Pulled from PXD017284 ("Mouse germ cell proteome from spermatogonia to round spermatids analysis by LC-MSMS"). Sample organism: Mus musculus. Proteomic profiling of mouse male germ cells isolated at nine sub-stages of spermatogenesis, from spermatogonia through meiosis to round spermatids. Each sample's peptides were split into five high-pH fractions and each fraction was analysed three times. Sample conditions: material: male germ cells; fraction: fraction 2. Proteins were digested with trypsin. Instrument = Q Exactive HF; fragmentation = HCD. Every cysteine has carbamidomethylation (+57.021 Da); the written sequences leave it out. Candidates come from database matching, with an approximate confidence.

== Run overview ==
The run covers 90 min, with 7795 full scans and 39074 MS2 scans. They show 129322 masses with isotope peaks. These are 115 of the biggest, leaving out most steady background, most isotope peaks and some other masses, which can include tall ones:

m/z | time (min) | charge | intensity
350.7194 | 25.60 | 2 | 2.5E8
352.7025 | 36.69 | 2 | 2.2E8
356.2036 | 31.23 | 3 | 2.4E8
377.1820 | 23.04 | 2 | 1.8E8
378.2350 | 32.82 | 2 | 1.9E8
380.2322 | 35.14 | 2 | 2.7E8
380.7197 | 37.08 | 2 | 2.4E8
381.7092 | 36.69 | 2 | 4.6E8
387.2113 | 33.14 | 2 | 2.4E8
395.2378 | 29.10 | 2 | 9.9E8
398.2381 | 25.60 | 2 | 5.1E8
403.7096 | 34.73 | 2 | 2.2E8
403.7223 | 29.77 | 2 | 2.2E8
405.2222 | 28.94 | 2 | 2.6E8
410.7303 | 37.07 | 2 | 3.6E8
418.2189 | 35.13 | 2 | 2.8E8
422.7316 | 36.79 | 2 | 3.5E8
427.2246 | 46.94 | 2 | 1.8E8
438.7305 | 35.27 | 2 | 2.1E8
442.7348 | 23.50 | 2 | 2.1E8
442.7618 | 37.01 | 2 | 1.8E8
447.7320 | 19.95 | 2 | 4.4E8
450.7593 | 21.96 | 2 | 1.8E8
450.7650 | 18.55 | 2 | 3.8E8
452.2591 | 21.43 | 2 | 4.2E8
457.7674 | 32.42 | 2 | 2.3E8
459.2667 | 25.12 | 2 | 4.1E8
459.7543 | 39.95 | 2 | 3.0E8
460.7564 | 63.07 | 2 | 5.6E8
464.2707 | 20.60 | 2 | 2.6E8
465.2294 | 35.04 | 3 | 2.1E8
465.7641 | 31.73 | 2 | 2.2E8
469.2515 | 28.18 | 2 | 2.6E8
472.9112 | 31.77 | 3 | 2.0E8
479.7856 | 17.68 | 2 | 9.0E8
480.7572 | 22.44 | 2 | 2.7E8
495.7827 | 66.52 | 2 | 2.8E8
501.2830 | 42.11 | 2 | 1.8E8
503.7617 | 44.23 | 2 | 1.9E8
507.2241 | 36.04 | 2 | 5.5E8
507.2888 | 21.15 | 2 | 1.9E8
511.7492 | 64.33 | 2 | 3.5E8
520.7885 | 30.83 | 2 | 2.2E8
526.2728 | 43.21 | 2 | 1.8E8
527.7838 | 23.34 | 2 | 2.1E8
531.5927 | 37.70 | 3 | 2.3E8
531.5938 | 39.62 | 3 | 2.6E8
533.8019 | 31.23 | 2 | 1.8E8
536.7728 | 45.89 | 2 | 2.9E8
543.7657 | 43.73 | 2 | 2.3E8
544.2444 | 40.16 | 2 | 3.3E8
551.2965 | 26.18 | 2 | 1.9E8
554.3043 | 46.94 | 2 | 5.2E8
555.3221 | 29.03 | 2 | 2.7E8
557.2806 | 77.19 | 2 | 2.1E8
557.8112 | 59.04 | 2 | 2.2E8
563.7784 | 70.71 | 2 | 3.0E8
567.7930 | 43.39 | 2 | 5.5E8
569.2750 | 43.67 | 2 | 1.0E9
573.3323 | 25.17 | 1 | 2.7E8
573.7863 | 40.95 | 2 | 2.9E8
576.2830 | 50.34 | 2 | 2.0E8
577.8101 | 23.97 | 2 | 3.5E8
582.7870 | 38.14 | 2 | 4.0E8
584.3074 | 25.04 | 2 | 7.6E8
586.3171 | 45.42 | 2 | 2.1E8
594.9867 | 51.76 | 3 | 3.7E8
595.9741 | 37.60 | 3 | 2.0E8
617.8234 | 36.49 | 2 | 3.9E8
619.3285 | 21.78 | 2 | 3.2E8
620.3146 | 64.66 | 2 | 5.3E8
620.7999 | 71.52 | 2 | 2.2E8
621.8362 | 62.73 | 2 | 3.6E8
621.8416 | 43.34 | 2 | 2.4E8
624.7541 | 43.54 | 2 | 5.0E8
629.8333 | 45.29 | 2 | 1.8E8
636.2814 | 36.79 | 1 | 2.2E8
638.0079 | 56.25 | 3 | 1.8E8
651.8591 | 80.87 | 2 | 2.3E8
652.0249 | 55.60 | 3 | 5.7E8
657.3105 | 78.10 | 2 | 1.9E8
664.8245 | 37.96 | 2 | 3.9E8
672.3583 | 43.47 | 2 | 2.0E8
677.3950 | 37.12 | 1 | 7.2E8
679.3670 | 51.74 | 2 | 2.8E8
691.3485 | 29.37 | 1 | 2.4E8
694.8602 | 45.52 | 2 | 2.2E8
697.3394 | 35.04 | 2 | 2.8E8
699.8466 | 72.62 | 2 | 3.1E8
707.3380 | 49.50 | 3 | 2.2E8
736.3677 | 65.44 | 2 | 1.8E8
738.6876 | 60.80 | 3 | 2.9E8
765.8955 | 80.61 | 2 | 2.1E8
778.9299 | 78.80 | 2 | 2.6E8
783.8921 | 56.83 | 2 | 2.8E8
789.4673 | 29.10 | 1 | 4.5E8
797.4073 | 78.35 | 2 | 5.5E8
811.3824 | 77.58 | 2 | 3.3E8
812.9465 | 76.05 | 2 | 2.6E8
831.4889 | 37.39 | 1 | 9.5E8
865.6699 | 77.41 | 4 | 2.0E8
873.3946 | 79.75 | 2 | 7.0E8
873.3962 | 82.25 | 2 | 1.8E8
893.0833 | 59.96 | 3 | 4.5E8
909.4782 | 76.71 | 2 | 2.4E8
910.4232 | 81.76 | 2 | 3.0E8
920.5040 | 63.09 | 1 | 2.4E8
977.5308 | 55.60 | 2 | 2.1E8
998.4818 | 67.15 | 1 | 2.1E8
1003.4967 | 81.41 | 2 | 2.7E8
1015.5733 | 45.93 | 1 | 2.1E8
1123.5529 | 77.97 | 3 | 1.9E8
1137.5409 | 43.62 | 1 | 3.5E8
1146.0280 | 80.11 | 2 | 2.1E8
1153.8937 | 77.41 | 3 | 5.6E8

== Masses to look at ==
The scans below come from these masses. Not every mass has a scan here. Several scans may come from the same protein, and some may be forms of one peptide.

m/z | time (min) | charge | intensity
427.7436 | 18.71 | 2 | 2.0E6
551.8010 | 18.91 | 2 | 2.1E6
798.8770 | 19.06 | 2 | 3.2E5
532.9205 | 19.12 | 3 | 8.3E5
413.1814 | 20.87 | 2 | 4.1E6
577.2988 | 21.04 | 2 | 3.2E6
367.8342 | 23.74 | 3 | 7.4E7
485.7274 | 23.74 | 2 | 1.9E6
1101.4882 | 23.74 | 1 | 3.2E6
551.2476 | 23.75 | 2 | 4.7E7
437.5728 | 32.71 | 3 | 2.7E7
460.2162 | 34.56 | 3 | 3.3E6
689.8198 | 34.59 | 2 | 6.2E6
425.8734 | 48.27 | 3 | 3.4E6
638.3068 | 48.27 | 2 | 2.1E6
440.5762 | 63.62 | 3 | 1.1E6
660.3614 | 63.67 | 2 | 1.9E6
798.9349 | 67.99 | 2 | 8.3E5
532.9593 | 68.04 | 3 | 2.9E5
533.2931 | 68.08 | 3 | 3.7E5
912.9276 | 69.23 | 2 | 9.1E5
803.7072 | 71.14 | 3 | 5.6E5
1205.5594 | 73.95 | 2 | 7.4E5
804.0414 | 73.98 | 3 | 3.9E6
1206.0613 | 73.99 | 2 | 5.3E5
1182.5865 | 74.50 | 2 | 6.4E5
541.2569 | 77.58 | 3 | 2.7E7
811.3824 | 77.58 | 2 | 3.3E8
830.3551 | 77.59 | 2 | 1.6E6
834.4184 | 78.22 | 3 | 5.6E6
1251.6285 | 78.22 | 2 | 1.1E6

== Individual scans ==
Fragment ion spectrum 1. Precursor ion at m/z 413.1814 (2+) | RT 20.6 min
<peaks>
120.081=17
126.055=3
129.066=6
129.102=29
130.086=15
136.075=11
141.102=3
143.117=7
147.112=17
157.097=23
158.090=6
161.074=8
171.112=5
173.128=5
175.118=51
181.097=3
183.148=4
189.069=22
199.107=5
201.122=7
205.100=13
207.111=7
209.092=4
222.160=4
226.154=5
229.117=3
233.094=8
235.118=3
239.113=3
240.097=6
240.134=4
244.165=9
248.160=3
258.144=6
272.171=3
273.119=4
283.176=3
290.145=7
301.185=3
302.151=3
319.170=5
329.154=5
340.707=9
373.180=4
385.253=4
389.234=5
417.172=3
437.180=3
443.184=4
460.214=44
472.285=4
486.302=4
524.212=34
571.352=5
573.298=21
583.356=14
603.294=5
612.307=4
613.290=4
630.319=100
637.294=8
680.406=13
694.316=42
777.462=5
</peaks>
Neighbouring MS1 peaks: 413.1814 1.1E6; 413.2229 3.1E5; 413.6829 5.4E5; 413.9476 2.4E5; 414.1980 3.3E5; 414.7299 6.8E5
Fragment matches: y1-NH3+ at 158.090, a2+ at 161.074, y1+ at 175.118, b2+ at 189.069, internal-GLS-H2O at 240.134, internal-GLS at 258.144, y2-NH3+ at 273.119, y2+ at 290.145, b3+ at 302.151, y3-CH4SO+ at 373.180, y3+ at 437.180, y4-CH4SO+ at 460.214, y4+ at 524.212, y5-CH4SO+ at 573.298, y6-CH4SO+ at 630.319, y5+ at 637.294, y6+ at 694.316
Ranked matches:
1. MGLSM[Oxidation]DR | 99%
Source protein: Heterogeneous nuclear ribonucleoprotein M (Hnrnpm, Q9D0E1) (or a close relative)

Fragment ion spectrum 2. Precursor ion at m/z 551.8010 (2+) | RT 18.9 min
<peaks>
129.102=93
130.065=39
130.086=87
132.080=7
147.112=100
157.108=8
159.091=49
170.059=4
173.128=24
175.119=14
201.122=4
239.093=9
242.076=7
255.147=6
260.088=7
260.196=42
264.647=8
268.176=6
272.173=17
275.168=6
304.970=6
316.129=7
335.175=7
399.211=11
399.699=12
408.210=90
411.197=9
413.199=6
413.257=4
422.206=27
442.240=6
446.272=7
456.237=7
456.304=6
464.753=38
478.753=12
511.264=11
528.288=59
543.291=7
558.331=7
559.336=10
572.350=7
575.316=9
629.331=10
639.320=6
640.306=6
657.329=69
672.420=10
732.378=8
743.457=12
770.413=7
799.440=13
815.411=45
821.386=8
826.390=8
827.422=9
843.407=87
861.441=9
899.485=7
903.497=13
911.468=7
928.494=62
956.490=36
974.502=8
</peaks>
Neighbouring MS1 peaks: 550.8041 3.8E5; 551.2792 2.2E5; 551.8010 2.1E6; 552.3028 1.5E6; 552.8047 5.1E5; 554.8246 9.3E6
Fragment matches: y1-H2O+ at 129.102, y1-NH3+ at 130.086, y1+ at 147.112, immonium W at 159.091, y2+ at 260.196, b4++ at 264.647, b2-NH3+ at 268.176, internal-EW at 316.129, b6-H2O++ at 413.199, b3+ at 413.257, b6++ at 422.206, y3+ at 446.272, b7++ at 478.753, b4-NH3+ at 511.264, b4+ at 528.288, p-NH3++ at 543.291, y4+ at 575.316, a5+ at 629.331, b5-H2O+ at 639.320, b5-NH3+ at 640.306, b5+ at 657.329, a6+ at 815.411, b6+ at 843.407, y7-H2O+ at 928.494, b7+ at 956.490
Ranked matches:
1. RKQDEWIK | 99%
Source protein: Ubiquitin carboxyl-terminal hydrolase 14 (Usp14, Q9JMA1)

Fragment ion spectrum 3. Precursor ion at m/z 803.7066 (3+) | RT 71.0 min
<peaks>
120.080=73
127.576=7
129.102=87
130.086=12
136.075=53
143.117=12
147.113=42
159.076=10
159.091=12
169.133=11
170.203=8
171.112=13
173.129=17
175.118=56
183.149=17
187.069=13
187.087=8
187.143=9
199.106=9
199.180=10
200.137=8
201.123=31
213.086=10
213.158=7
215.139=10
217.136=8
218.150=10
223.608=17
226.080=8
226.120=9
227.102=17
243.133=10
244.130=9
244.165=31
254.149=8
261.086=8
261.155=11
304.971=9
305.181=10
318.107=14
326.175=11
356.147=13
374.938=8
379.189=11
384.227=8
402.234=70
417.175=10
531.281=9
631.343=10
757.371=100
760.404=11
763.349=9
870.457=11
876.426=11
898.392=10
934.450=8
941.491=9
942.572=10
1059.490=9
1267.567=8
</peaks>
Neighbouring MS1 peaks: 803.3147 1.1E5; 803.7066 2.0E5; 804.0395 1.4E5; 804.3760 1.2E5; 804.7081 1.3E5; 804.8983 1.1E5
Fragment matches: y1-H2O+ at 129.102, y1-NH3+ at 130.086, y1+ at 147.113, y2-H2O+ at 200.137, y2-NH3+ at 201.123, y2+ at 218.150, y3+ at 305.181, internal-PEE at 356.147, y7++ at 379.189, y4-H2O+ at 384.227, y4+ at 402.234, y5+ at 531.281, y7+ at 757.371, b7+ at 763.349, y8+ at 870.457, b8+ at 876.426, y9+ at 941.491
Ranked matches:
1. MKN[Deamidated]GMTVLMMGSADALPEEPSAK | 90%
Source protein: Ubiquitin carboxyl-terminal hydrolase 14 (Usp14, Q9JMA1)

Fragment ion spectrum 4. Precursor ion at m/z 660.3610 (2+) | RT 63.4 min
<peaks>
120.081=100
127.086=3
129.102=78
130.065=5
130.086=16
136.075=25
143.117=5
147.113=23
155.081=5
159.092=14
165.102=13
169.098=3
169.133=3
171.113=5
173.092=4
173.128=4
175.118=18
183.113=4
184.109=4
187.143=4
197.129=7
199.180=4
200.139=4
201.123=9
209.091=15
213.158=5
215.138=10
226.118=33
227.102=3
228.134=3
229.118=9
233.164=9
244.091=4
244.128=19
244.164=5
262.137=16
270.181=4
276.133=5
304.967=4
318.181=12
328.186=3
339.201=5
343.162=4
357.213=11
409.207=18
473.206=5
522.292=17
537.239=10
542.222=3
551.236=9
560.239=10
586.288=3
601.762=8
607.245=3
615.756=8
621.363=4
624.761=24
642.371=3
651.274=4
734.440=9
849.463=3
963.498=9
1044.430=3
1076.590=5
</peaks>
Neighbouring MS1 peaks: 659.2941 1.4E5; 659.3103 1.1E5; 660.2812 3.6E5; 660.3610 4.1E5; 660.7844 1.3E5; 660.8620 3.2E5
Fragment matches: immonium F at 120.081, y1-H2O+ at 129.102, y1-NH3+ at 130.086, y1+ at 147.113, internal-LN-CO at 200.139, internal-N[Deamidated]L-CO at 201.123, internal-LV at 213.158, b2-H2O+ at 226.118, b2-NH3+ at 227.102, internal-LN at 228.134, internal-N[Deamidated]L at 229.118, b2+ at 244.128, y2+ at 262.137, internal-N[Deamidated]LV at 328.186, b3-H2O+ at 339.201, internal-LNN[Deamidated] at 343.162, b3+ at 357.213, y3+ at 409.207, y4+ at 522.292, b5+ at 586.288, y5+ at 621.363, y6+ at 734.440, y7+ at 849.463, y8+ at 963.498, y9+ at 1076.590
Ranked matches:
1. DKLNN[Deamidated]LVLFDK | 90%
2. DKLN[Deamidated]NLVLFDK | 10%
Too few site-determining ions to place the modification firmly.
Source protein: Small ribosomal subunit protein eS25 (Rps25, P62852)

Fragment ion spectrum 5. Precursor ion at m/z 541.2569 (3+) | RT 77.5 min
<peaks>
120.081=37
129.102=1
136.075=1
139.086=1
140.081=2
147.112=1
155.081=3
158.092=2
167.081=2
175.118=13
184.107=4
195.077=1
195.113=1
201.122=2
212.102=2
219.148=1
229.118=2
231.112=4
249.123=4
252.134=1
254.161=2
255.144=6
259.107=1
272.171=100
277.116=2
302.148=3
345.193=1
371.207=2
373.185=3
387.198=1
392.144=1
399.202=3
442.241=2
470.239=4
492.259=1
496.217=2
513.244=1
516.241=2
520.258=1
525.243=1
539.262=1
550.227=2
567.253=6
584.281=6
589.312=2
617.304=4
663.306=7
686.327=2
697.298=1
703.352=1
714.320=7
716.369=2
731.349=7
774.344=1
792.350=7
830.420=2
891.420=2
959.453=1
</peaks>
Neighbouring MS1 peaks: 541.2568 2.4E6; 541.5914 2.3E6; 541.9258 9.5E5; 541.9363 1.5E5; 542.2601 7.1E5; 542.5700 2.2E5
Fragment matches: immonium F at 120.081, internal-PG at 155.081, y1-NH3+ at 158.092, y1+ at 175.118, a2+ at 184.107, b2-NH3+ at 195.077, internal-PP at 195.113, internal-VE-CO at 201.122, b2+ at 212.102, internal-VE at 229.118, internal-EF-CO at 249.123, internal-PPG at 252.134, y2-H2O+ at 254.161, y2-NH3+ at 255.144, internal-EF-H2O at 259.107, y2+ at 272.171, internal-EF at 277.116, internal-PGF at 302.148, internal-PGFA at 373.185, y3+ at 387.198, internal-FED at 392.144, internal-PPGF at 399.202, internal-PPGFA at 470.239, b5-NH3+ at 496.217, b5+ at 513.244, y4+ at 516.241, internal-PGFAF at 520.258, b6-NH3+ at 567.253, b6+ at 584.281, internal-PPGFAF at 617.304, y5+ at 663.306, a7+ at 703.352, b7-NH3+ at 714.320, b7+ at 731.349, y6-H2O+ at 774.344, y6+ at 792.350, b8+ at 830.420, y7+ at 891.420, b9+ at 959.453
Ranked matches:
1. NPPGFAFVEFEDPR | 99%
Source protein: Serine/arginine-rich splicing factor 3 (Srsf3, P84104) (or a close relative)

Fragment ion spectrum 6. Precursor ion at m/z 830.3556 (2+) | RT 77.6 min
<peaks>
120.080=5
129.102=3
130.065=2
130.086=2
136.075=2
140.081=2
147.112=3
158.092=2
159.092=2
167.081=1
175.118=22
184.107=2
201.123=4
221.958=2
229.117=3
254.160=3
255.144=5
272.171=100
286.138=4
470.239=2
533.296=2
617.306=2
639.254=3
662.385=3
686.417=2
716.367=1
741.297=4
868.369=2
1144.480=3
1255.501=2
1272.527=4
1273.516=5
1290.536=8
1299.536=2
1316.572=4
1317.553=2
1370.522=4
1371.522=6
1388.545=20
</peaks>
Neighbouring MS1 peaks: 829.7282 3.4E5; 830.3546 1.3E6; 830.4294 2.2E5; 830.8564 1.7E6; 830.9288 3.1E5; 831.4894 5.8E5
Fragment matches: no assignments
Ranked matches: not identified

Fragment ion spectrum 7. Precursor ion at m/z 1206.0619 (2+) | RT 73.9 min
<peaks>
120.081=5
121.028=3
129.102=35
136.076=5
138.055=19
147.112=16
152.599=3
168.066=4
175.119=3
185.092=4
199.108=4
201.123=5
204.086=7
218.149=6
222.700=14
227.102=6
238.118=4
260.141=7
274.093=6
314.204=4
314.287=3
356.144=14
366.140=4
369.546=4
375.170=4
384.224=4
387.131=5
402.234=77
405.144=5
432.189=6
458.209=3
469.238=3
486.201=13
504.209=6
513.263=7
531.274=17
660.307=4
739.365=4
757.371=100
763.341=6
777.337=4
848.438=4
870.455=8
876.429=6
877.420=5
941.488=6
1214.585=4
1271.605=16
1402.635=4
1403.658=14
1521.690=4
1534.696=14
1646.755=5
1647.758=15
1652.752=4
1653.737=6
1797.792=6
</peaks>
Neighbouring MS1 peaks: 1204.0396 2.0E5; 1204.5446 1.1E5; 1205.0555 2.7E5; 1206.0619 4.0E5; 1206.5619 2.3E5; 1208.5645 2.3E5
Fragment matches: y1-H2O+ at 129.102, y1+ at 147.112, internal-PS at 185.092, internal-PE-CO at 199.108, y2-NH3+ at 201.123, y2+ at 218.149, internal-PE at 227.102, b2+ at 260.141, internal-TVL at 314.204, internal-PEE at 356.144, b3+ at 375.170, y4-H2O+ at 384.224, y4+ at 402.234, internal-N[Deamidated]GMT at 405.144, b4+ at 432.189, y5-H2O+ at 513.263, y5+ at 531.274, y6+ at 660.307, y7-H2O+ at 739.365, y7+ at 757.371, b7+ at 763.341, a8+ at 848.438, y8+ at 870.455, b8+ at 876.429, y9+ at 941.488, y12+ at 1214.585, y13+ at 1271.605, y14+ at 1402.635, y16+ at 1646.755, y16+ iso1 at 1647.758, b16+ at 1652.752
Ranked matches:
1. MKN[Deamidated]GMTVLMMGSADALPEEPSAK isolated at M+2 | 90%
Source protein: Ubiquitin carboxyl-terminal hydrolase 14 (Usp14, Q9JMA1)

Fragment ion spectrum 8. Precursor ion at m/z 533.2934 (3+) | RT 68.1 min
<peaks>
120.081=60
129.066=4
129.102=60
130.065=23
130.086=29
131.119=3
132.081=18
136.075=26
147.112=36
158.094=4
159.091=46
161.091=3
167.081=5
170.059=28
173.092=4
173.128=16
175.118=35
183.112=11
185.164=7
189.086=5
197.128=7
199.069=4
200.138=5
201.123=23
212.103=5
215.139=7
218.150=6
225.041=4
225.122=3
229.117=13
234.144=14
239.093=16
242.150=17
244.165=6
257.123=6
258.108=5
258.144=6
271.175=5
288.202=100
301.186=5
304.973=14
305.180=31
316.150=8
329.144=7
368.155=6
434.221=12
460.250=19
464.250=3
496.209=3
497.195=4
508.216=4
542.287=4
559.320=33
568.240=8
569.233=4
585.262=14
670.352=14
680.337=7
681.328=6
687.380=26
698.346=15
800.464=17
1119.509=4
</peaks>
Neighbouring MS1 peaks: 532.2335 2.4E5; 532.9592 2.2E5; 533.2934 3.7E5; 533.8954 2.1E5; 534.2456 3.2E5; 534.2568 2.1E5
Fragment matches: y1-NH3+ at 158.094, y1+ at 175.118, b2+ at 257.123, y2-NH3+ at 271.175, y2+ at 288.202, internal-QEA at 329.144, b3-NH3+ at 368.155, y4+ at 460.250, b4-H2O+ at 496.209, b4-NH3+ at 497.195, y5-NH3+ at 542.287, y5+ at 559.320, b5-NH3+ at 568.240, b5+ at 585.262, y6-NH3+ at 670.352, b6-H2O+ at 680.337, b6-NH3+ at 681.328, y6+ at 687.380, b6+ at 698.346, y7+ at 800.464
Ranked matches:
1. QQQEALVLQVGDLR isolated at M+1 | 99%
Source protein: TATA element modulatory factor (Tmf1, B9EKI3)

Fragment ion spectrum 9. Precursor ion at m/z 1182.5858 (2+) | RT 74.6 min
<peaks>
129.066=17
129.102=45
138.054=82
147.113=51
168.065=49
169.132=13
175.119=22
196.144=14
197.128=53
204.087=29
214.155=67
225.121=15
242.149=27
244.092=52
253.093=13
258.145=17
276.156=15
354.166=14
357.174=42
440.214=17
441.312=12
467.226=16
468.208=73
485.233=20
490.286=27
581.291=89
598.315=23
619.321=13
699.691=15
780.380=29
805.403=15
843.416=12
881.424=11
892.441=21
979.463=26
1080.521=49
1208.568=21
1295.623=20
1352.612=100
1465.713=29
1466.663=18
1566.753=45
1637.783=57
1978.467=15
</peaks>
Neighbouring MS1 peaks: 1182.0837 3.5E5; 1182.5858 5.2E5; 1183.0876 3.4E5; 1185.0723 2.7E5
Fragment matches: y1-H2O+ at 129.102, y1+ at 147.113, a2+ at 214.155, b2-NH3+ at 225.121, b2+ at 242.149, internal-EN at 244.092, y2-H2O+ at 258.145, y2+ at 276.156, b3-NH3+ at 354.166, internal-IEN at 357.174, b4-H2O+ at 467.226, b4-NH3+ at 468.208, b4+ at 485.233, y4+ at 490.286, b5-NH3+ at 581.291, b5+ at 598.315, y5+ at 619.321, b7-NH3+ at 780.380, y6+ at 805.403, b8-NH3+ at 881.424, y7+ at 892.441, y8+ at 979.463, y9+ at 1080.521, y10+ at 1208.568, y11+ at 1295.623, y12+ at 1352.612, y13+ at 1465.713, y14+ at 1566.753, y15+ at 1637.783
Ranked matches:
1. QIENLQATLGSQTSSWETLEK isolated at M+1 | 99%
Source protein: TATA element modulatory factor (Tmf1, B9EKI3)

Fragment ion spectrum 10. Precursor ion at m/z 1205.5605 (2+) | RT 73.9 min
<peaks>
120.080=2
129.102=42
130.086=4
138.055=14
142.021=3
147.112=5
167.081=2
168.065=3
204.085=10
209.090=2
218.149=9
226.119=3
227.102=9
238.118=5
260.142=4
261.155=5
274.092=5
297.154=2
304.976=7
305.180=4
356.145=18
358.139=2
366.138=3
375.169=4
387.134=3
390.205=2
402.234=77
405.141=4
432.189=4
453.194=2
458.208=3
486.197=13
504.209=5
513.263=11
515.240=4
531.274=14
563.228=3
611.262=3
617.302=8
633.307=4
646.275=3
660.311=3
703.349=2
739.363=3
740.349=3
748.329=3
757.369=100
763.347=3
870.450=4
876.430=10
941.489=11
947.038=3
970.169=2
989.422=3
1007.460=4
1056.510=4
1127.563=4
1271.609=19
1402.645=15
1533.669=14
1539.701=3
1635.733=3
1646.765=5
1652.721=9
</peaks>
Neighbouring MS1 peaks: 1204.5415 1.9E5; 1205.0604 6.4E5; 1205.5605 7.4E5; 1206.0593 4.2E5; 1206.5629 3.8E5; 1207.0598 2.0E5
Fragment matches: y1-H2O+ at 129.102, y1-NH3+ at 130.086, y1+ at 147.112, internal-PE-H2O at 209.090, y2+ at 218.149, internal-PE at 227.102, b2+ at 260.142, y3+ at 305.180, internal-PEE at 356.145, b3-NH3+ at 358.139, b3+ at 375.169, y4+ at 402.234, internal-N[Deamidated]GMT at 405.141, b4+ at 432.189, internal-PEEP at 453.194, y5-H2O+ at 513.263, y5+ at 531.274, b5+ at 563.228, internal-PEEPSA at 611.262, b6-H2O+ at 646.275, y6+ at 660.311, y7-H2O+ at 739.363, y7-NH3+ at 740.349, y7+ at 757.369, b7+ at 763.347, y8+ at 870.450, b8+ at 876.430, y9+ at 941.489, b9+ at 1007.460, y10+ at 1056.510, y11+ at 1127.563, y13+ at 1271.609, y14+ at 1402.645, y15+ at 1533.669, b16-NH3+ at 1635.733, y16+ at 1646.765, b16+ at 1652.721
Ranked matches:
1. MKN[Deamidated]GMTVLMMGSADALPEEPSAK isolated at M+1 | 90%
Source protein: Ubiquitin carboxyl-terminal hydrolase 14 (Usp14, Q9JMA1)

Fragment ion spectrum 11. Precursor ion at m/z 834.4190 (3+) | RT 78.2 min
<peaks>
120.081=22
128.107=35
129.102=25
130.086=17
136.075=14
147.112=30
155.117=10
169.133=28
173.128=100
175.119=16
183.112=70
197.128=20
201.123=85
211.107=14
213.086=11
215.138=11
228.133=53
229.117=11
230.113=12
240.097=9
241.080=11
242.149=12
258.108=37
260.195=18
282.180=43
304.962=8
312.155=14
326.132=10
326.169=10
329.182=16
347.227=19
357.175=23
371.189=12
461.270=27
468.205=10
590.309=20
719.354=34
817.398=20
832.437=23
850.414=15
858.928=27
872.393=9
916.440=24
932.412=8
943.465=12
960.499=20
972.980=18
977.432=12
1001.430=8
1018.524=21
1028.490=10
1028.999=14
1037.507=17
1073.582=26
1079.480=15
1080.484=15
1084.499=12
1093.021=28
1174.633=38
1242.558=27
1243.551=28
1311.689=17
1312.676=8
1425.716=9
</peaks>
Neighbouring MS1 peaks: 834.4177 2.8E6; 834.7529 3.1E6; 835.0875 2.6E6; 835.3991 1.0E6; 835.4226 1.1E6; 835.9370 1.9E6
Fragment matches: immonium F at 120.081, y1-H2O+ at 129.102, y1-NH3+ at 130.086, y1+ at 147.112, a2+ at 173.128, b2-H2O+ at 183.112, internal-TL-H2O at 197.128, b2+ at 201.123, internal-TL at 215.138, internal-VQ at 228.133, internal-QE-CO at 230.113, internal-QE-H2O at 240.097, internal-LQ at 242.149, internal-QE at 258.108, y2+ at 260.195, b3-H2O+ at 282.180, internal-TVQ at 329.182, y3+ at 347.227, internal-VQE at 357.175, internal-QEL at 371.189, y4+ at 461.270, y5+ at 590.309, y6+ at 719.354, y7+ at 832.437, y15-NH3++ at 850.414, y15++ at 858.928, y16++ at 916.440, y8-NH3+ at 943.465, y8+ at 960.499, y17++ at 972.980, y18-H2O++ at 1028.490, y18-NH3++ at 1028.999, y18++ at 1037.507, y9+ at 1073.582, y19-NH3++ at 1093.021, y10+ at 1174.633, y11+ at 1311.689, y12+ at 1425.716
Ranked matches:
1. VTVQELDGSFNHTLQIEENSLK | 99%
Source protein: Transcription initiation factor TFIID subunit 2 (Taf2, Q8C176)
Another precursor seems to contribute: IDPVYFDDNWLNR/2 at m/z 833.89, with y1+ at 175.119, b2+ at 229.117, b3+ at 326.169, y6+ at 817.398, y7+ at 932.412, y8+ at 1079.480

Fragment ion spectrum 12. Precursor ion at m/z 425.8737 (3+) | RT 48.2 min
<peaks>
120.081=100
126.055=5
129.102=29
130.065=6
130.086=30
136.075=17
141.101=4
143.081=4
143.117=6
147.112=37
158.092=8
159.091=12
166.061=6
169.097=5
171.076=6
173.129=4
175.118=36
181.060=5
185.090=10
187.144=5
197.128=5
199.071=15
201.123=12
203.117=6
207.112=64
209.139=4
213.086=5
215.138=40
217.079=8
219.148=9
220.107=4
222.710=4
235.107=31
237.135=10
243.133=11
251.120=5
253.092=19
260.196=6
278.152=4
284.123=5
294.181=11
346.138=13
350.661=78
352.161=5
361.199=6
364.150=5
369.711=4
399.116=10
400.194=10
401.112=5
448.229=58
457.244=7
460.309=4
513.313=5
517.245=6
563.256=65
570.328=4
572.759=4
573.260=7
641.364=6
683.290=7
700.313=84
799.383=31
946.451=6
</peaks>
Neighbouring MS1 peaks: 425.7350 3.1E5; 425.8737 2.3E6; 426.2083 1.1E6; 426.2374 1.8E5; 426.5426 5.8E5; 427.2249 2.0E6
Fragment matches: immonium F at 120.081, y1-NH3+ at 158.092, immonium W at 159.091, y1+ at 175.118, internal-SF-CO at 207.112, internal-VH-CO at 209.139, a2+ at 215.138, internal-SF at 235.107, internal-VH at 237.135, b2+ at 243.133, internal-HD at 253.092, internal-ESF-H2O at 346.138, y5++ at 350.661, internal-VHD at 352.161, y2+ at 361.199, internal-ESF at 364.150, y6++ at 400.194, y3+ at 448.229, y8++ at 517.245, y4+ at 563.256, y9-H2O++ at 572.759, y5-NH3+ at 683.290, y5+ at 700.313, y6+ at 799.383, y7+ at 946.451
Ranked matches:
1. LESFVHDSWR | 99%
Source protein: Large ribosomal subunit protein uL30-like 1 (Rpl7l1, Q9D8M4)

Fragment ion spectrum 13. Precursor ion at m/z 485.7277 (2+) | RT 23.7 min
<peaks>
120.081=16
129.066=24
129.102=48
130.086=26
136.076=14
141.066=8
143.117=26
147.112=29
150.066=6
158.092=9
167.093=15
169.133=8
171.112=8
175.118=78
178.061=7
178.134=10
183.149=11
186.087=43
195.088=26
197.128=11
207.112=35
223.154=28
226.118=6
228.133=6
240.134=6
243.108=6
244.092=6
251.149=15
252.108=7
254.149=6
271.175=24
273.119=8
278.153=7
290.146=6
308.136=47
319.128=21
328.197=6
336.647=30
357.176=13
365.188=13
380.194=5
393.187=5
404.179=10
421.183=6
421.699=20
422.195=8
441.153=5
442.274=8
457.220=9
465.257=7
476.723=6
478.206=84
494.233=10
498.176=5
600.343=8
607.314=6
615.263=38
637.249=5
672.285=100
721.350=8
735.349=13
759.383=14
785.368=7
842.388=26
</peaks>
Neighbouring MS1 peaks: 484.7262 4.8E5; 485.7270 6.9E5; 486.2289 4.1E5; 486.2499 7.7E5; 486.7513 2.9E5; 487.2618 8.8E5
Fragment matches: b2+ at 129.066, internal-GL-CO at 143.117, a3+ at 158.092, internal-GH-CO at 167.093, internal-GL at 171.112, y1+ at 175.118, b3+ at 186.087, internal-GH at 195.088, internal-GLG at 228.133, internal-GHG at 252.108, y2-NH3+ at 273.119, y2+ at 290.146, y5++ at 308.136, y6++ at 336.647, y7++ at 393.187, y3+ at 421.183, y8++ at 421.699, internal-HGMD at 441.153, y9++ at 457.220, p-H2O++ at 476.723, y4+ at 478.206, y5+ at 615.263, y6+ at 672.285, y7+ at 785.368, y8+ at 842.388
Ranked matches:
1. GAGLGHGMDR | 99%
Source protein: Heterogeneous nuclear ribonucleoprotein M (Hnrnpm, Q9D0E1)

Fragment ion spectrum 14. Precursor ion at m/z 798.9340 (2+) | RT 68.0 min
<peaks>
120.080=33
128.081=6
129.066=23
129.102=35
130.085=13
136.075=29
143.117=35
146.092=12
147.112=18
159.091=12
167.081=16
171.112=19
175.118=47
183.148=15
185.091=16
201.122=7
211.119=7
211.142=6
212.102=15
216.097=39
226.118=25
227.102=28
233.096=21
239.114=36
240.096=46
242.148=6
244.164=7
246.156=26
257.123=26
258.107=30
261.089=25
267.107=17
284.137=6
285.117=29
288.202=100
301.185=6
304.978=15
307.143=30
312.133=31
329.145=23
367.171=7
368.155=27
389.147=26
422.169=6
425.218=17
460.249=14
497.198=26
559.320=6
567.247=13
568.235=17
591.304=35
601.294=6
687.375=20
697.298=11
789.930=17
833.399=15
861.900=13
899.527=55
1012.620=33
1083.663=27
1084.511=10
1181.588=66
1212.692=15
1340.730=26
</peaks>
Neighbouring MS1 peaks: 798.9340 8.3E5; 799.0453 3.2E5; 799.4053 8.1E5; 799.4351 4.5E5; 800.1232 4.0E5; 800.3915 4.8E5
Fragment matches: y1+ at 175.118, b2-H2O+ at 239.114, b2-NH3+ at 240.096, b2+ at 257.123, y2+ at 288.202, internal-QEA at 329.145, b3-H2O+ at 367.171, b3-NH3+ at 368.155, y4+ at 460.249, b4-NH3+ at 497.198, y5+ at 559.320, b5-H2O+ at 567.247, b5-NH3+ at 568.235, y6+ at 687.375, p-H2O++ at 789.930, y8+ at 899.527, y11+ at 1212.692
Ranked matches:
1. QQQEALVLQVGDLR | 99%
Source protein: TATA element modulatory factor (Tmf1, B9EKI3)

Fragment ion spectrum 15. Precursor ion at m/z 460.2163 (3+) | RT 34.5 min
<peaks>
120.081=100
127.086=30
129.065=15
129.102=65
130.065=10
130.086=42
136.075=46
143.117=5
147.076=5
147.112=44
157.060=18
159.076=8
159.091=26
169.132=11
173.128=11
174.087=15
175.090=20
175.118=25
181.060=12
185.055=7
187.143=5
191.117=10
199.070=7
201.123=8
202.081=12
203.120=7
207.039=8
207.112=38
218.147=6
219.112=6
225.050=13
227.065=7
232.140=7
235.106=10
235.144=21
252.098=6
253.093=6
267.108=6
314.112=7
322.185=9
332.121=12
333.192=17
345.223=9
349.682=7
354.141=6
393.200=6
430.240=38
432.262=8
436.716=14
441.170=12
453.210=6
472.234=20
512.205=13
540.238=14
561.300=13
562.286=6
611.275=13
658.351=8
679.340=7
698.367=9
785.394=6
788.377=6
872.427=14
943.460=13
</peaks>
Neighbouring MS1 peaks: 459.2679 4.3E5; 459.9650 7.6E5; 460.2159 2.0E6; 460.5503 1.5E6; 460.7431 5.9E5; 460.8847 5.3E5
Fragment matches: immonium F at 120.081, y1-H2O+ at 129.102, y1-NH3+ at 130.086, y1+ at 147.112, immonium W at 159.091, a2+ at 174.087, b2-NH3+ at 185.055, b2+ at 202.081, y2+ at 333.192, y5++ at 349.682, internal-SHE at 354.141, y6++ at 393.200, y3+ at 432.262, y7++ at 436.716, internal-SSHE at 441.170, internal-SHEV at 453.210, y8++ at 472.234, y4+ at 561.300, y5+ at 698.367, y6+ at 785.394, y7+ at 872.427, y8+ at 943.460
Ranked matches:
1. NSSFASSHEVWK | 99%
Source protein: DNA-directed RNA polymerase III subunit RPC6 (Polr3f, Q921X6)

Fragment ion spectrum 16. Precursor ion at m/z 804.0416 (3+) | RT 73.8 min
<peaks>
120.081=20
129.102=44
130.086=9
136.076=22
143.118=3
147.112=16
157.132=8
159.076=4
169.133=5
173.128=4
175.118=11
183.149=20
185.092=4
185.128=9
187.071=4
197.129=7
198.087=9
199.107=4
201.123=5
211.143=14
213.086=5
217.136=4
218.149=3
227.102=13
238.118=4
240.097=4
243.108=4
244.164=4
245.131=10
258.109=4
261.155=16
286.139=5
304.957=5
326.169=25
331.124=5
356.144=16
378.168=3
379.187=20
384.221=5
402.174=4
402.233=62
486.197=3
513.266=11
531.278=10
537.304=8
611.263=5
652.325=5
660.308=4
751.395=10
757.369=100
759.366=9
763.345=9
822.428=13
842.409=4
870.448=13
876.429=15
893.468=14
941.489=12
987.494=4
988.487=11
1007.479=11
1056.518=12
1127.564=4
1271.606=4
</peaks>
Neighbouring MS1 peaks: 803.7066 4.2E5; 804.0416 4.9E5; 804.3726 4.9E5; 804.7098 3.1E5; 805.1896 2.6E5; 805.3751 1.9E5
Fragment matches: y1-H2O+ at 129.102, y1-NH3+ at 130.086, y1+ at 147.112, internal-AL-CO at 157.132, internal-SA at 159.076, internal-LP-CO at 183.149, internal-PS at 185.092, internal-AL at 185.128, internal-AD at 187.071, internal-PE-CO at 199.107, y2-NH3+ at 201.123, internal-LP at 211.143, internal-LM-CO at 217.136, y2+ at 218.149, internal-PE at 227.102, internal-LM at 245.131, internal-ADA at 258.109, internal-GSAD at 331.124, internal-PEE at 356.144, y7++ at 379.187, y4-H2O+ at 384.221, y4+ at 402.233, y5-H2O+ at 513.266, y5+ at 531.278, internal-PEEPSA at 611.263, y7+ at 757.369, b7+ at 763.345, y8+ at 870.448, b8+ at 876.429, y9+ at 941.489, y10+ at 1056.518, y11+ at 1127.564, y13+ at 1271.606
Ranked matches:
1. MKN[Deamidated]GMTVLMMGSADALPEEPSAK isolated at M+1 | 90%
Source protein: Ubiquitin carboxyl-terminal hydrolase 14 (Usp14, Q9JMA1)

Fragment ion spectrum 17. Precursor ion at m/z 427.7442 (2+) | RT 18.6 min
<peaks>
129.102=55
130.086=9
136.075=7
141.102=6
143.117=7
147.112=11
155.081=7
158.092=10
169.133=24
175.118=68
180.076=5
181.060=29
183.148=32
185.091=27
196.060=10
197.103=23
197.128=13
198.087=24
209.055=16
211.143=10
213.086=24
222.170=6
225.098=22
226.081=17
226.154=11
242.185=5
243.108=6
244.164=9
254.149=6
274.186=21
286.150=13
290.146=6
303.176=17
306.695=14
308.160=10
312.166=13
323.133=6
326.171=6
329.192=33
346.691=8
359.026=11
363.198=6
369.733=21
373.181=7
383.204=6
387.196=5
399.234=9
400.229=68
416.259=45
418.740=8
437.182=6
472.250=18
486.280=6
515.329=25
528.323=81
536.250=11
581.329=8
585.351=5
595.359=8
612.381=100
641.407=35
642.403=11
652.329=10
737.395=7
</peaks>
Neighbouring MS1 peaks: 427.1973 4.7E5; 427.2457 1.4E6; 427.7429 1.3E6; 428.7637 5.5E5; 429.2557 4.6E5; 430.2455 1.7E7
Fragment matches: y1-NH3+ at 158.092, y1+ at 175.118, b2-H2O+ at 225.098, b2-NH3+ at 226.081, b2+ at 243.108, y2-NH3+ at 286.150, y2+ at 303.176, y5++ at 306.695, a3+ at 312.166, b3-NH3+ at 323.133, y3-NH3+ at 399.234, y3+ at 416.259, p-H2O++ at 418.740, y4+ at 515.329, y5-NH3+ at 595.359, y5+ at 612.381
Ranked matches:
1. QNPVIQR | 99%
Source protein: DNA-directed RNA polymerase III subunit RPC6 (Polr3f, Q921X6)

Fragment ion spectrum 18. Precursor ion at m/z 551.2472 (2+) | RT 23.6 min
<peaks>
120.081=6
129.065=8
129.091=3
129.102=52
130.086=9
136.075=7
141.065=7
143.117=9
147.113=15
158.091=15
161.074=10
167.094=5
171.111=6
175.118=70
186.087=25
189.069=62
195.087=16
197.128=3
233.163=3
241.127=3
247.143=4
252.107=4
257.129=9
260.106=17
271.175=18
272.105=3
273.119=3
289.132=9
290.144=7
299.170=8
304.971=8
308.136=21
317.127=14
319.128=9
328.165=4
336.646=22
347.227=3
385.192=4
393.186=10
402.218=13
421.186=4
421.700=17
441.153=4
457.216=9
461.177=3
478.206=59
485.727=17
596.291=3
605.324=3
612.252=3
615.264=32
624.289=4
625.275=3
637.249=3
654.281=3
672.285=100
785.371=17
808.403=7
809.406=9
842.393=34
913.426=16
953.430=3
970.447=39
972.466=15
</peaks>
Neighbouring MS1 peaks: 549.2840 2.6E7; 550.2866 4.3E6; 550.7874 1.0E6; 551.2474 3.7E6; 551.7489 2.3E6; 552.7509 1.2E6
Compared with scan 13, this peptide measures about 131.04 Da heavier. The two peak together, so the shorter may have broken off the longer in the ion source. The peaks in common include that scan's y5++, y6+, y6++, y7+, y7++, y8+, y8++ and y9++. Shifted by that mass: scan 13's b2+ to 260.106 (b3+ here), b3+ to 317.127 (b4+ here).
Fragment matches: internal-GA at 129.065, internal-GL-CO at 143.117, y1-NH3+ at 158.091, a2+ at 161.074, internal-GH-CO at 167.094, internal-GL at 171.111, y1+ at 175.118, internal-GAG at 186.087, b2+ at 189.069, internal-GH at 195.087, internal-GHG at 252.107, b3+ at 260.106, y2-NH3+ at 273.119, a4+ at 289.132, y2+ at 290.144, internal-GAGL at 299.170, y5++ at 308.136, b4+ at 317.127, y6++ at 336.646, y7++ at 393.186, y3+ at 421.186, y8++ at 421.700, internal-HGMD at 441.153, y9++ at 457.216, y4-NH3+ at 461.177, y4+ at 478.206, y10++ at 485.727, a7+ at 596.291, y5+ at 615.264, b7+ at 624.289, y6-H2O+ at 654.281, y6+ at 672.285, y7+ at 785.371, y8+ at 842.393, y9+ at 913.426, y10-NH3+ at 953.430, y10+ at 970.447
Ranked matches:
1. MGAGLGHGMDR | 99%
Source protein: Heterogeneous nuclear ribonucleoprotein M (Hnrnpm, Q9D0E1)

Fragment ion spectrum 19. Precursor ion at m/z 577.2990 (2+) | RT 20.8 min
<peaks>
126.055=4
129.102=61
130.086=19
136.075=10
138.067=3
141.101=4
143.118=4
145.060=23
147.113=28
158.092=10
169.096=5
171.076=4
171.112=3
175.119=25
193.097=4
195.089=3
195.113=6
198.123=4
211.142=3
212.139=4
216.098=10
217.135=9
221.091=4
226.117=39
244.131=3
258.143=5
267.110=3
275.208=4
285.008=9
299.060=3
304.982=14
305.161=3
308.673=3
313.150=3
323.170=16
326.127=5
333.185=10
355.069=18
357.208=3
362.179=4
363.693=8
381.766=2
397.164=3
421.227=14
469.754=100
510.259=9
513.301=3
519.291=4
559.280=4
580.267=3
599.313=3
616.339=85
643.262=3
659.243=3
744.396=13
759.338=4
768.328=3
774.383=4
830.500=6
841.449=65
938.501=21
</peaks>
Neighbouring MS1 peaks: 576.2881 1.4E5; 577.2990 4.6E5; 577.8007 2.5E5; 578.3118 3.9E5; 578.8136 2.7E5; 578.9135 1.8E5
Fragment matches: internal-AP-CO at 141.101, b2+ at 145.060, y1-NH3+ at 158.092, internal-AP at 169.096, y1+ at 175.119, internal-PP at 195.113, internal-PQ-CO at 198.123, b3+ at 216.098, internal-PQ at 226.117, internal-VSA at 258.143, y6++ at 308.673, b4+ at 313.150, internal-PPQ at 323.170, y3+ at 333.185, y7-H2O++ at 363.693, y8++ at 421.227, y9++ at 469.754, y5+ at 519.291, y6-NH3+ at 599.313, y6+ at 616.339, y7+ at 744.396, y8+ at 841.449, y9+ at 938.501
Ranked matches:
1. SGAPPQPSVSAR | 99%
Source protein: Uncharacterized protein C1orf122 homolog (B1ARW8)

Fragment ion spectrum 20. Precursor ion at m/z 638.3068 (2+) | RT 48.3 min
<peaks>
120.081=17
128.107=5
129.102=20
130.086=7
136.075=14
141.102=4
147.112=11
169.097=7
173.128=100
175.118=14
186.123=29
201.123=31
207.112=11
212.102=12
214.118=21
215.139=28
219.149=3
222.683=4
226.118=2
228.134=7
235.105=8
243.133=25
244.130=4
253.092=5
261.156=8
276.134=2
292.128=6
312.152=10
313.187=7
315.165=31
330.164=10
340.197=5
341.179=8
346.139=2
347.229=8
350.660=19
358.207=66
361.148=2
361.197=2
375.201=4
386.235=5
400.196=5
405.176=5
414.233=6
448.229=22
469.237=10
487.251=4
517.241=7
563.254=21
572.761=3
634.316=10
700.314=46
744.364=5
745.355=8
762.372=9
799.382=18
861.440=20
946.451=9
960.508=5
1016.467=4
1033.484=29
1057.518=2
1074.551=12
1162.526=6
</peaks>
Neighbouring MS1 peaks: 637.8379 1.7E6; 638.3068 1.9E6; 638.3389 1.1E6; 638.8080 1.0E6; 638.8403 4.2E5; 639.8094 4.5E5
Same neutral mass as scan 12, in a different charge state and at about the same time. Recurring here: that scan's y3+, y4+, y5+, y5++, y6+, y6++, y7+ and y8++.
Fragment matches: immonium F at 120.081, y1+ at 175.118, a2+ at 215.139, b2+ at 243.133, b3-H2O+ at 312.152, b3+ at 330.164, y5++ at 350.660, y2+ at 361.197, y6++ at 400.196, y3+ at 448.229, y8++ at 517.241, y4+ at 563.254, y9-H2O++ at 572.761, y5+ at 700.314, y6+ at 799.382, y7+ at 946.451, y8+ at 1033.484, y9+ at 1162.526
Ranked matches:
1. LESFVHDSWR | 99%
Source protein: Large ribosomal subunit protein uL30-like 1 (Rpl7l1, Q9D8M4)
Another precursor seems to contribute: TVNVVQFEPNK/2 at m/z 637.84, with y1+ at 147.112, b2+ at 201.123, y2+ at 261.156, b3+ at 315.165, y3+ at 358.207, b4+ at 414.233, y4+ at 487.251, y5+ at 634.316, y6+ at 762.372, y7+ at 861.440, y8+ at 960.508, y9+ at 1074.551

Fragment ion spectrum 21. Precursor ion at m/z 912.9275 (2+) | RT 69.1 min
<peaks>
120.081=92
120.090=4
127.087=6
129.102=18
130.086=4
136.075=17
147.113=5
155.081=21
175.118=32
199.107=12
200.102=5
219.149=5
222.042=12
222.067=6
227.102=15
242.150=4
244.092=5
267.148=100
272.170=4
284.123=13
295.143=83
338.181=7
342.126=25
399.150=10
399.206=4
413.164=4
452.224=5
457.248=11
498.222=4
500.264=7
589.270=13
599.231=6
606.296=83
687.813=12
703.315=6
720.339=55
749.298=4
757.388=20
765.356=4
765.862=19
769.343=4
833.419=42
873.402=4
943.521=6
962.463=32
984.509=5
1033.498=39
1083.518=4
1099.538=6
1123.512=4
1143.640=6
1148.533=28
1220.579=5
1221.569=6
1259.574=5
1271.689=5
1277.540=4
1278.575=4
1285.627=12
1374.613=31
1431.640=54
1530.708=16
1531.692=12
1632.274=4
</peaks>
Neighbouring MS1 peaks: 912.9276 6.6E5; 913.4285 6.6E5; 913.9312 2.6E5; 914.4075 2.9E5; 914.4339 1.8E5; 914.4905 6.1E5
Fragment matches: immonium F at 120.081, internal-GP-CO at 127.087, immonium Y at 136.075, internal-GP at 155.081, y1+ at 175.118, internal-PE-CO at 199.107, internal-PE at 227.102, a2+ at 267.148, internal-GPE at 284.123, b2+ at 295.143, y2+ at 338.181, internal-PED at 342.126, internal-GPED at 399.150, internal-PEDA at 413.164, y3+ at 452.224, y5-NH3+ at 589.270, y5+ at 606.296, y12++ at 687.813, y6-NH3+ at 703.315, y6+ at 720.339, y14++ at 765.862, y7+ at 833.419, y8+ at 962.463, y9+ at 1033.498, y10+ at 1148.533, y11-H2O+ at 1259.574, y12+ at 1374.613, y13+ at 1431.640, y14+ at 1530.708
Ranked matches:
1. FFVGPEDAEINPGNYR | 99%
Source protein: Inositol hexakisphosphate and diphosphoinositol-pentakisphosphate kinase 2 (Ppip5k2, Q6ZQB6)

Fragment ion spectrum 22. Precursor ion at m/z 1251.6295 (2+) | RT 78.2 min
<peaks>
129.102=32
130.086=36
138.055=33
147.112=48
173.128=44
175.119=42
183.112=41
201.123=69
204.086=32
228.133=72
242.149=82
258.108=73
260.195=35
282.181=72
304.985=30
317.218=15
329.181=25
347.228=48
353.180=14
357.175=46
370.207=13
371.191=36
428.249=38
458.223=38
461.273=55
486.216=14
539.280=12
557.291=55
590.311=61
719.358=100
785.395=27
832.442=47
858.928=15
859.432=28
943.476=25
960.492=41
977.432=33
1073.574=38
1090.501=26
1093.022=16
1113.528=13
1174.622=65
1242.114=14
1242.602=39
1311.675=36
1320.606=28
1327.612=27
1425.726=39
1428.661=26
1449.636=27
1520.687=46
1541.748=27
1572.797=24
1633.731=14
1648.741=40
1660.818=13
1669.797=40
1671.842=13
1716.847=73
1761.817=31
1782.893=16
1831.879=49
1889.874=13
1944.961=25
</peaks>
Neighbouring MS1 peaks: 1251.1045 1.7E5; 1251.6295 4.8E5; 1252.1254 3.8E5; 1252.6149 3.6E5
Fragment matches: y1-H2O+ at 129.102, y1-NH3+ at 130.086, y1+ at 147.112, a2+ at 173.128, b2-H2O+ at 183.112, b2+ at 201.123, internal-VQ at 228.133, internal-LQ at 242.149, internal-QE at 258.108, y2+ at 260.195, b3-H2O+ at 282.181, internal-TVQ at 329.181, y3+ at 347.228, internal-QEL-H2O at 353.180, internal-VQE at 357.175, internal-QEL at 371.191, b4+ at 428.249, internal-TVQE at 458.223, y4+ at 461.273, internal-QELD at 486.216, b5-H2O+ at 539.280, b5+ at 557.291, y5+ at 590.311, y6+ at 719.358, b7+ at 785.395, y7+ at 832.442, y15++ at 858.928, y15++ iso1 at 859.432, y8-NH3+ at 943.476, y8+ at 960.492, y9+ at 1073.574, y19-NH3++ at 1093.022, y10+ at 1174.622, p-H2O++ at 1242.114, p-NH3++ at 1242.602, y11+ at 1311.675, b12+ at 1327.612, y12+ at 1425.726, b13+ at 1428.661, b14+ at 1541.748, y13+ at 1572.797, b15+ at 1669.797, y15+ at 1716.847, b16+ at 1782.893, y16+ at 1831.879, y17+ at 1944.961
Ranked matches:
1. VTVQELDGSFNHTLQIEENSLK isolated at M+1 | 99%
Source protein: Transcription initiation factor TFIID subunit 2 (Taf2, Q8C176)

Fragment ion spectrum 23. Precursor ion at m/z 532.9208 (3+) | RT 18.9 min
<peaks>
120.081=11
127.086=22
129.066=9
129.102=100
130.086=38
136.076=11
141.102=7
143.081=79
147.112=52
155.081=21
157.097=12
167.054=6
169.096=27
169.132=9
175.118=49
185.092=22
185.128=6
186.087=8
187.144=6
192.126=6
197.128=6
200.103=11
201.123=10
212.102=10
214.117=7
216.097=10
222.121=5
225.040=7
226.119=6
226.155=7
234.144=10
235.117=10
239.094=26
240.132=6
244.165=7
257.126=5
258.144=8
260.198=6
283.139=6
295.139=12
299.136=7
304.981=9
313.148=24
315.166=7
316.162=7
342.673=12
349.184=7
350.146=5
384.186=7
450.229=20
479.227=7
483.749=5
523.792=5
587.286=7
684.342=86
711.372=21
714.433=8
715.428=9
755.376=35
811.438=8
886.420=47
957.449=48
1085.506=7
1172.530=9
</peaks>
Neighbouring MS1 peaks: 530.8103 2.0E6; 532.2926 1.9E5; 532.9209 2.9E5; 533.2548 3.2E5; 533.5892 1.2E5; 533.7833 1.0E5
Fragment matches: b2+ at 143.081, y1+ at 175.118, internal-AGG at 186.087, internal-AAG at 200.103, internal-GGP at 212.102, b3+ at 214.117, internal-AGGP at 283.139, internal-PSQ-H2O at 295.139, internal-GGPS at 299.136, internal-PSQ at 313.148, y6++ at 342.673, y3+ at 349.184, internal-PSQA at 384.186, y4+ at 450.229, y9++ at 479.227, y5+ at 587.286, y6+ at 684.342, y7+ at 755.376, y8+ at 886.420, y9+ at 957.449, y10+ at 1085.506, y11+ at 1172.530
Ranked matches:
1. AAAGGPSQAMAPHTSSR | 99%
Source protein: Inositol hexakisphosphate and diphosphoinositol-pentakisphosphate kinase 2 (Ppip5k2, Q6ZQB6)

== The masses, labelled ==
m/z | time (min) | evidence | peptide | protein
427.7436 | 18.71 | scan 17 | QNPVIQR | Polr3f
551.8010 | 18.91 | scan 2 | RKQDEWIK | Usp14
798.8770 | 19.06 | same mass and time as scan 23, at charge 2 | AAAGGPSQAMAPHTSSR | Ppip5k2
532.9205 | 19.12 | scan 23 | AAAGGPSQAMAPHTSSR | Ppip5k2
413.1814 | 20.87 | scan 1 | MGLSM[Oxidation]DR | Hnrnpm (or a close relative)
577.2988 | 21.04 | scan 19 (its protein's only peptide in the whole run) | SGAPPQPSVSAR | Uncharacterized protein C1orf122 homolog (B1ARW8) (rests on one peptide)
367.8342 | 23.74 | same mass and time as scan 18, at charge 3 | MGAGLGHGMDR | Hnrnpm
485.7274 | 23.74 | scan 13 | GAGLGHGMDR | Hnrnpm
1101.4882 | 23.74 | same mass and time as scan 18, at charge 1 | MGAGLGHGMDR | Hnrnpm
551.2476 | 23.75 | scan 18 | MGAGLGHGMDR | Hnrnpm
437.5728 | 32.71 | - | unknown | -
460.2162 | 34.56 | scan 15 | NSSFASSHEVWK | Polr3f
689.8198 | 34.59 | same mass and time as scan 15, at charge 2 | NSSFASSHEVWK | Polr3f
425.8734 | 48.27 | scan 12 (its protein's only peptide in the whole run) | LESFVHDSWR | Rpl7l1 (rests on one peptide)
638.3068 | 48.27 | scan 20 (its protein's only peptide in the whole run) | LESFVHDSWR | Rpl7l1 (rests on one peptide)
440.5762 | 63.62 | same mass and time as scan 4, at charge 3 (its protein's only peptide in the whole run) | DKLNN[Deamidated]LVLFDK (site uncertain) | Rps25 (rests on one peptide)
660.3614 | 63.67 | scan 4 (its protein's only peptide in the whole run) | DKLNN[Deamidated]LVLFDK (site uncertain) | Rps25 (rests on one peptide)
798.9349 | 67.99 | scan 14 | QQQEALVLQVGDLR | Tmf1
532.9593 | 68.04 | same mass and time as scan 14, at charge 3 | QQQEALVLQVGDLR | Tmf1
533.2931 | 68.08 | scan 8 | QQQEALVLQVGDLR isolated at M+1 | Tmf1
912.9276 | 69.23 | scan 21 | FFVGPEDAEINPGNYR | Ppip5k2
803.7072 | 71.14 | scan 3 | MKN[Deamidated]GMTVLMMGSADALPEEPSAK | Usp14
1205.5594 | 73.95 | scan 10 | MKN[Deamidated]GMTVLMMGSADALPEEPSAK isolated at M+1 | Usp14
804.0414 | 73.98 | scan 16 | MKN[Deamidated]GMTVLMMGSADALPEEPSAK isolated at M+1 | Usp14
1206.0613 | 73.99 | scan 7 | MKN[Deamidated]GMTVLMMGSADALPEEPSAK isolated at M+2 | Usp14
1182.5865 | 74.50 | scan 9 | QIENLQATLGSQTSSWETLEK isolated at M+1 | Tmf1
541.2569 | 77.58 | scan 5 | NPPGFAFVEFEDPR | Srsf3 (or a close relative)
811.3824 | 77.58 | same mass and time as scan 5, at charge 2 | NPPGFAFVEFEDPR | Srsf3 (or a close relative)
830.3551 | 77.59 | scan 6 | unknown | -
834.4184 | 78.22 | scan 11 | VTVQELDGSFNHTLQIEENSLK | Taf2
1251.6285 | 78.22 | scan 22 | VTVQELDGSFNHTLQIEENSLK isolated at M+1 | Taf2

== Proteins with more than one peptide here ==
- Scans 1, 13 and 18: 3 peptides of Heterogeneous nuclear ribonucleoprotein M (Hnrnpm, Q9D0E1). These scans cover residues 418-428 and 524-530 of its 729 residues. 1 of the peptides could also come from a close relative.
- Scans 2, 3, 7, 10 and 16: 2 peptides of Ubiquitin carboxyl-terminal hydrolase 14 (Usp14, Q9JMA1). These scans cover residues 63-85 and 441-448 of its 493 residues.
- Scans 8, 9 and 14: 2 peptides of TATA element modulatory factor (Tmf1, B9EKI3). These scans cover residues 707-720 and 772-792 of its 1091 residues.
- Scans 15 and 17: 2 peptides of DNA-directed RNA polymerase III subunit RPC6 (Polr3f, Q921X6). These scans cover residues 200-218 of its 316 residues.
- Scans 21 and 23: 2 peptides of Inositol hexakisphosphate and diphosphoinositol-pentakisphosphate kinase 2 (Ppip5k2, Q6ZQB6). These scans cover residues 13-28 and 1092-1108 of its 1129 residues.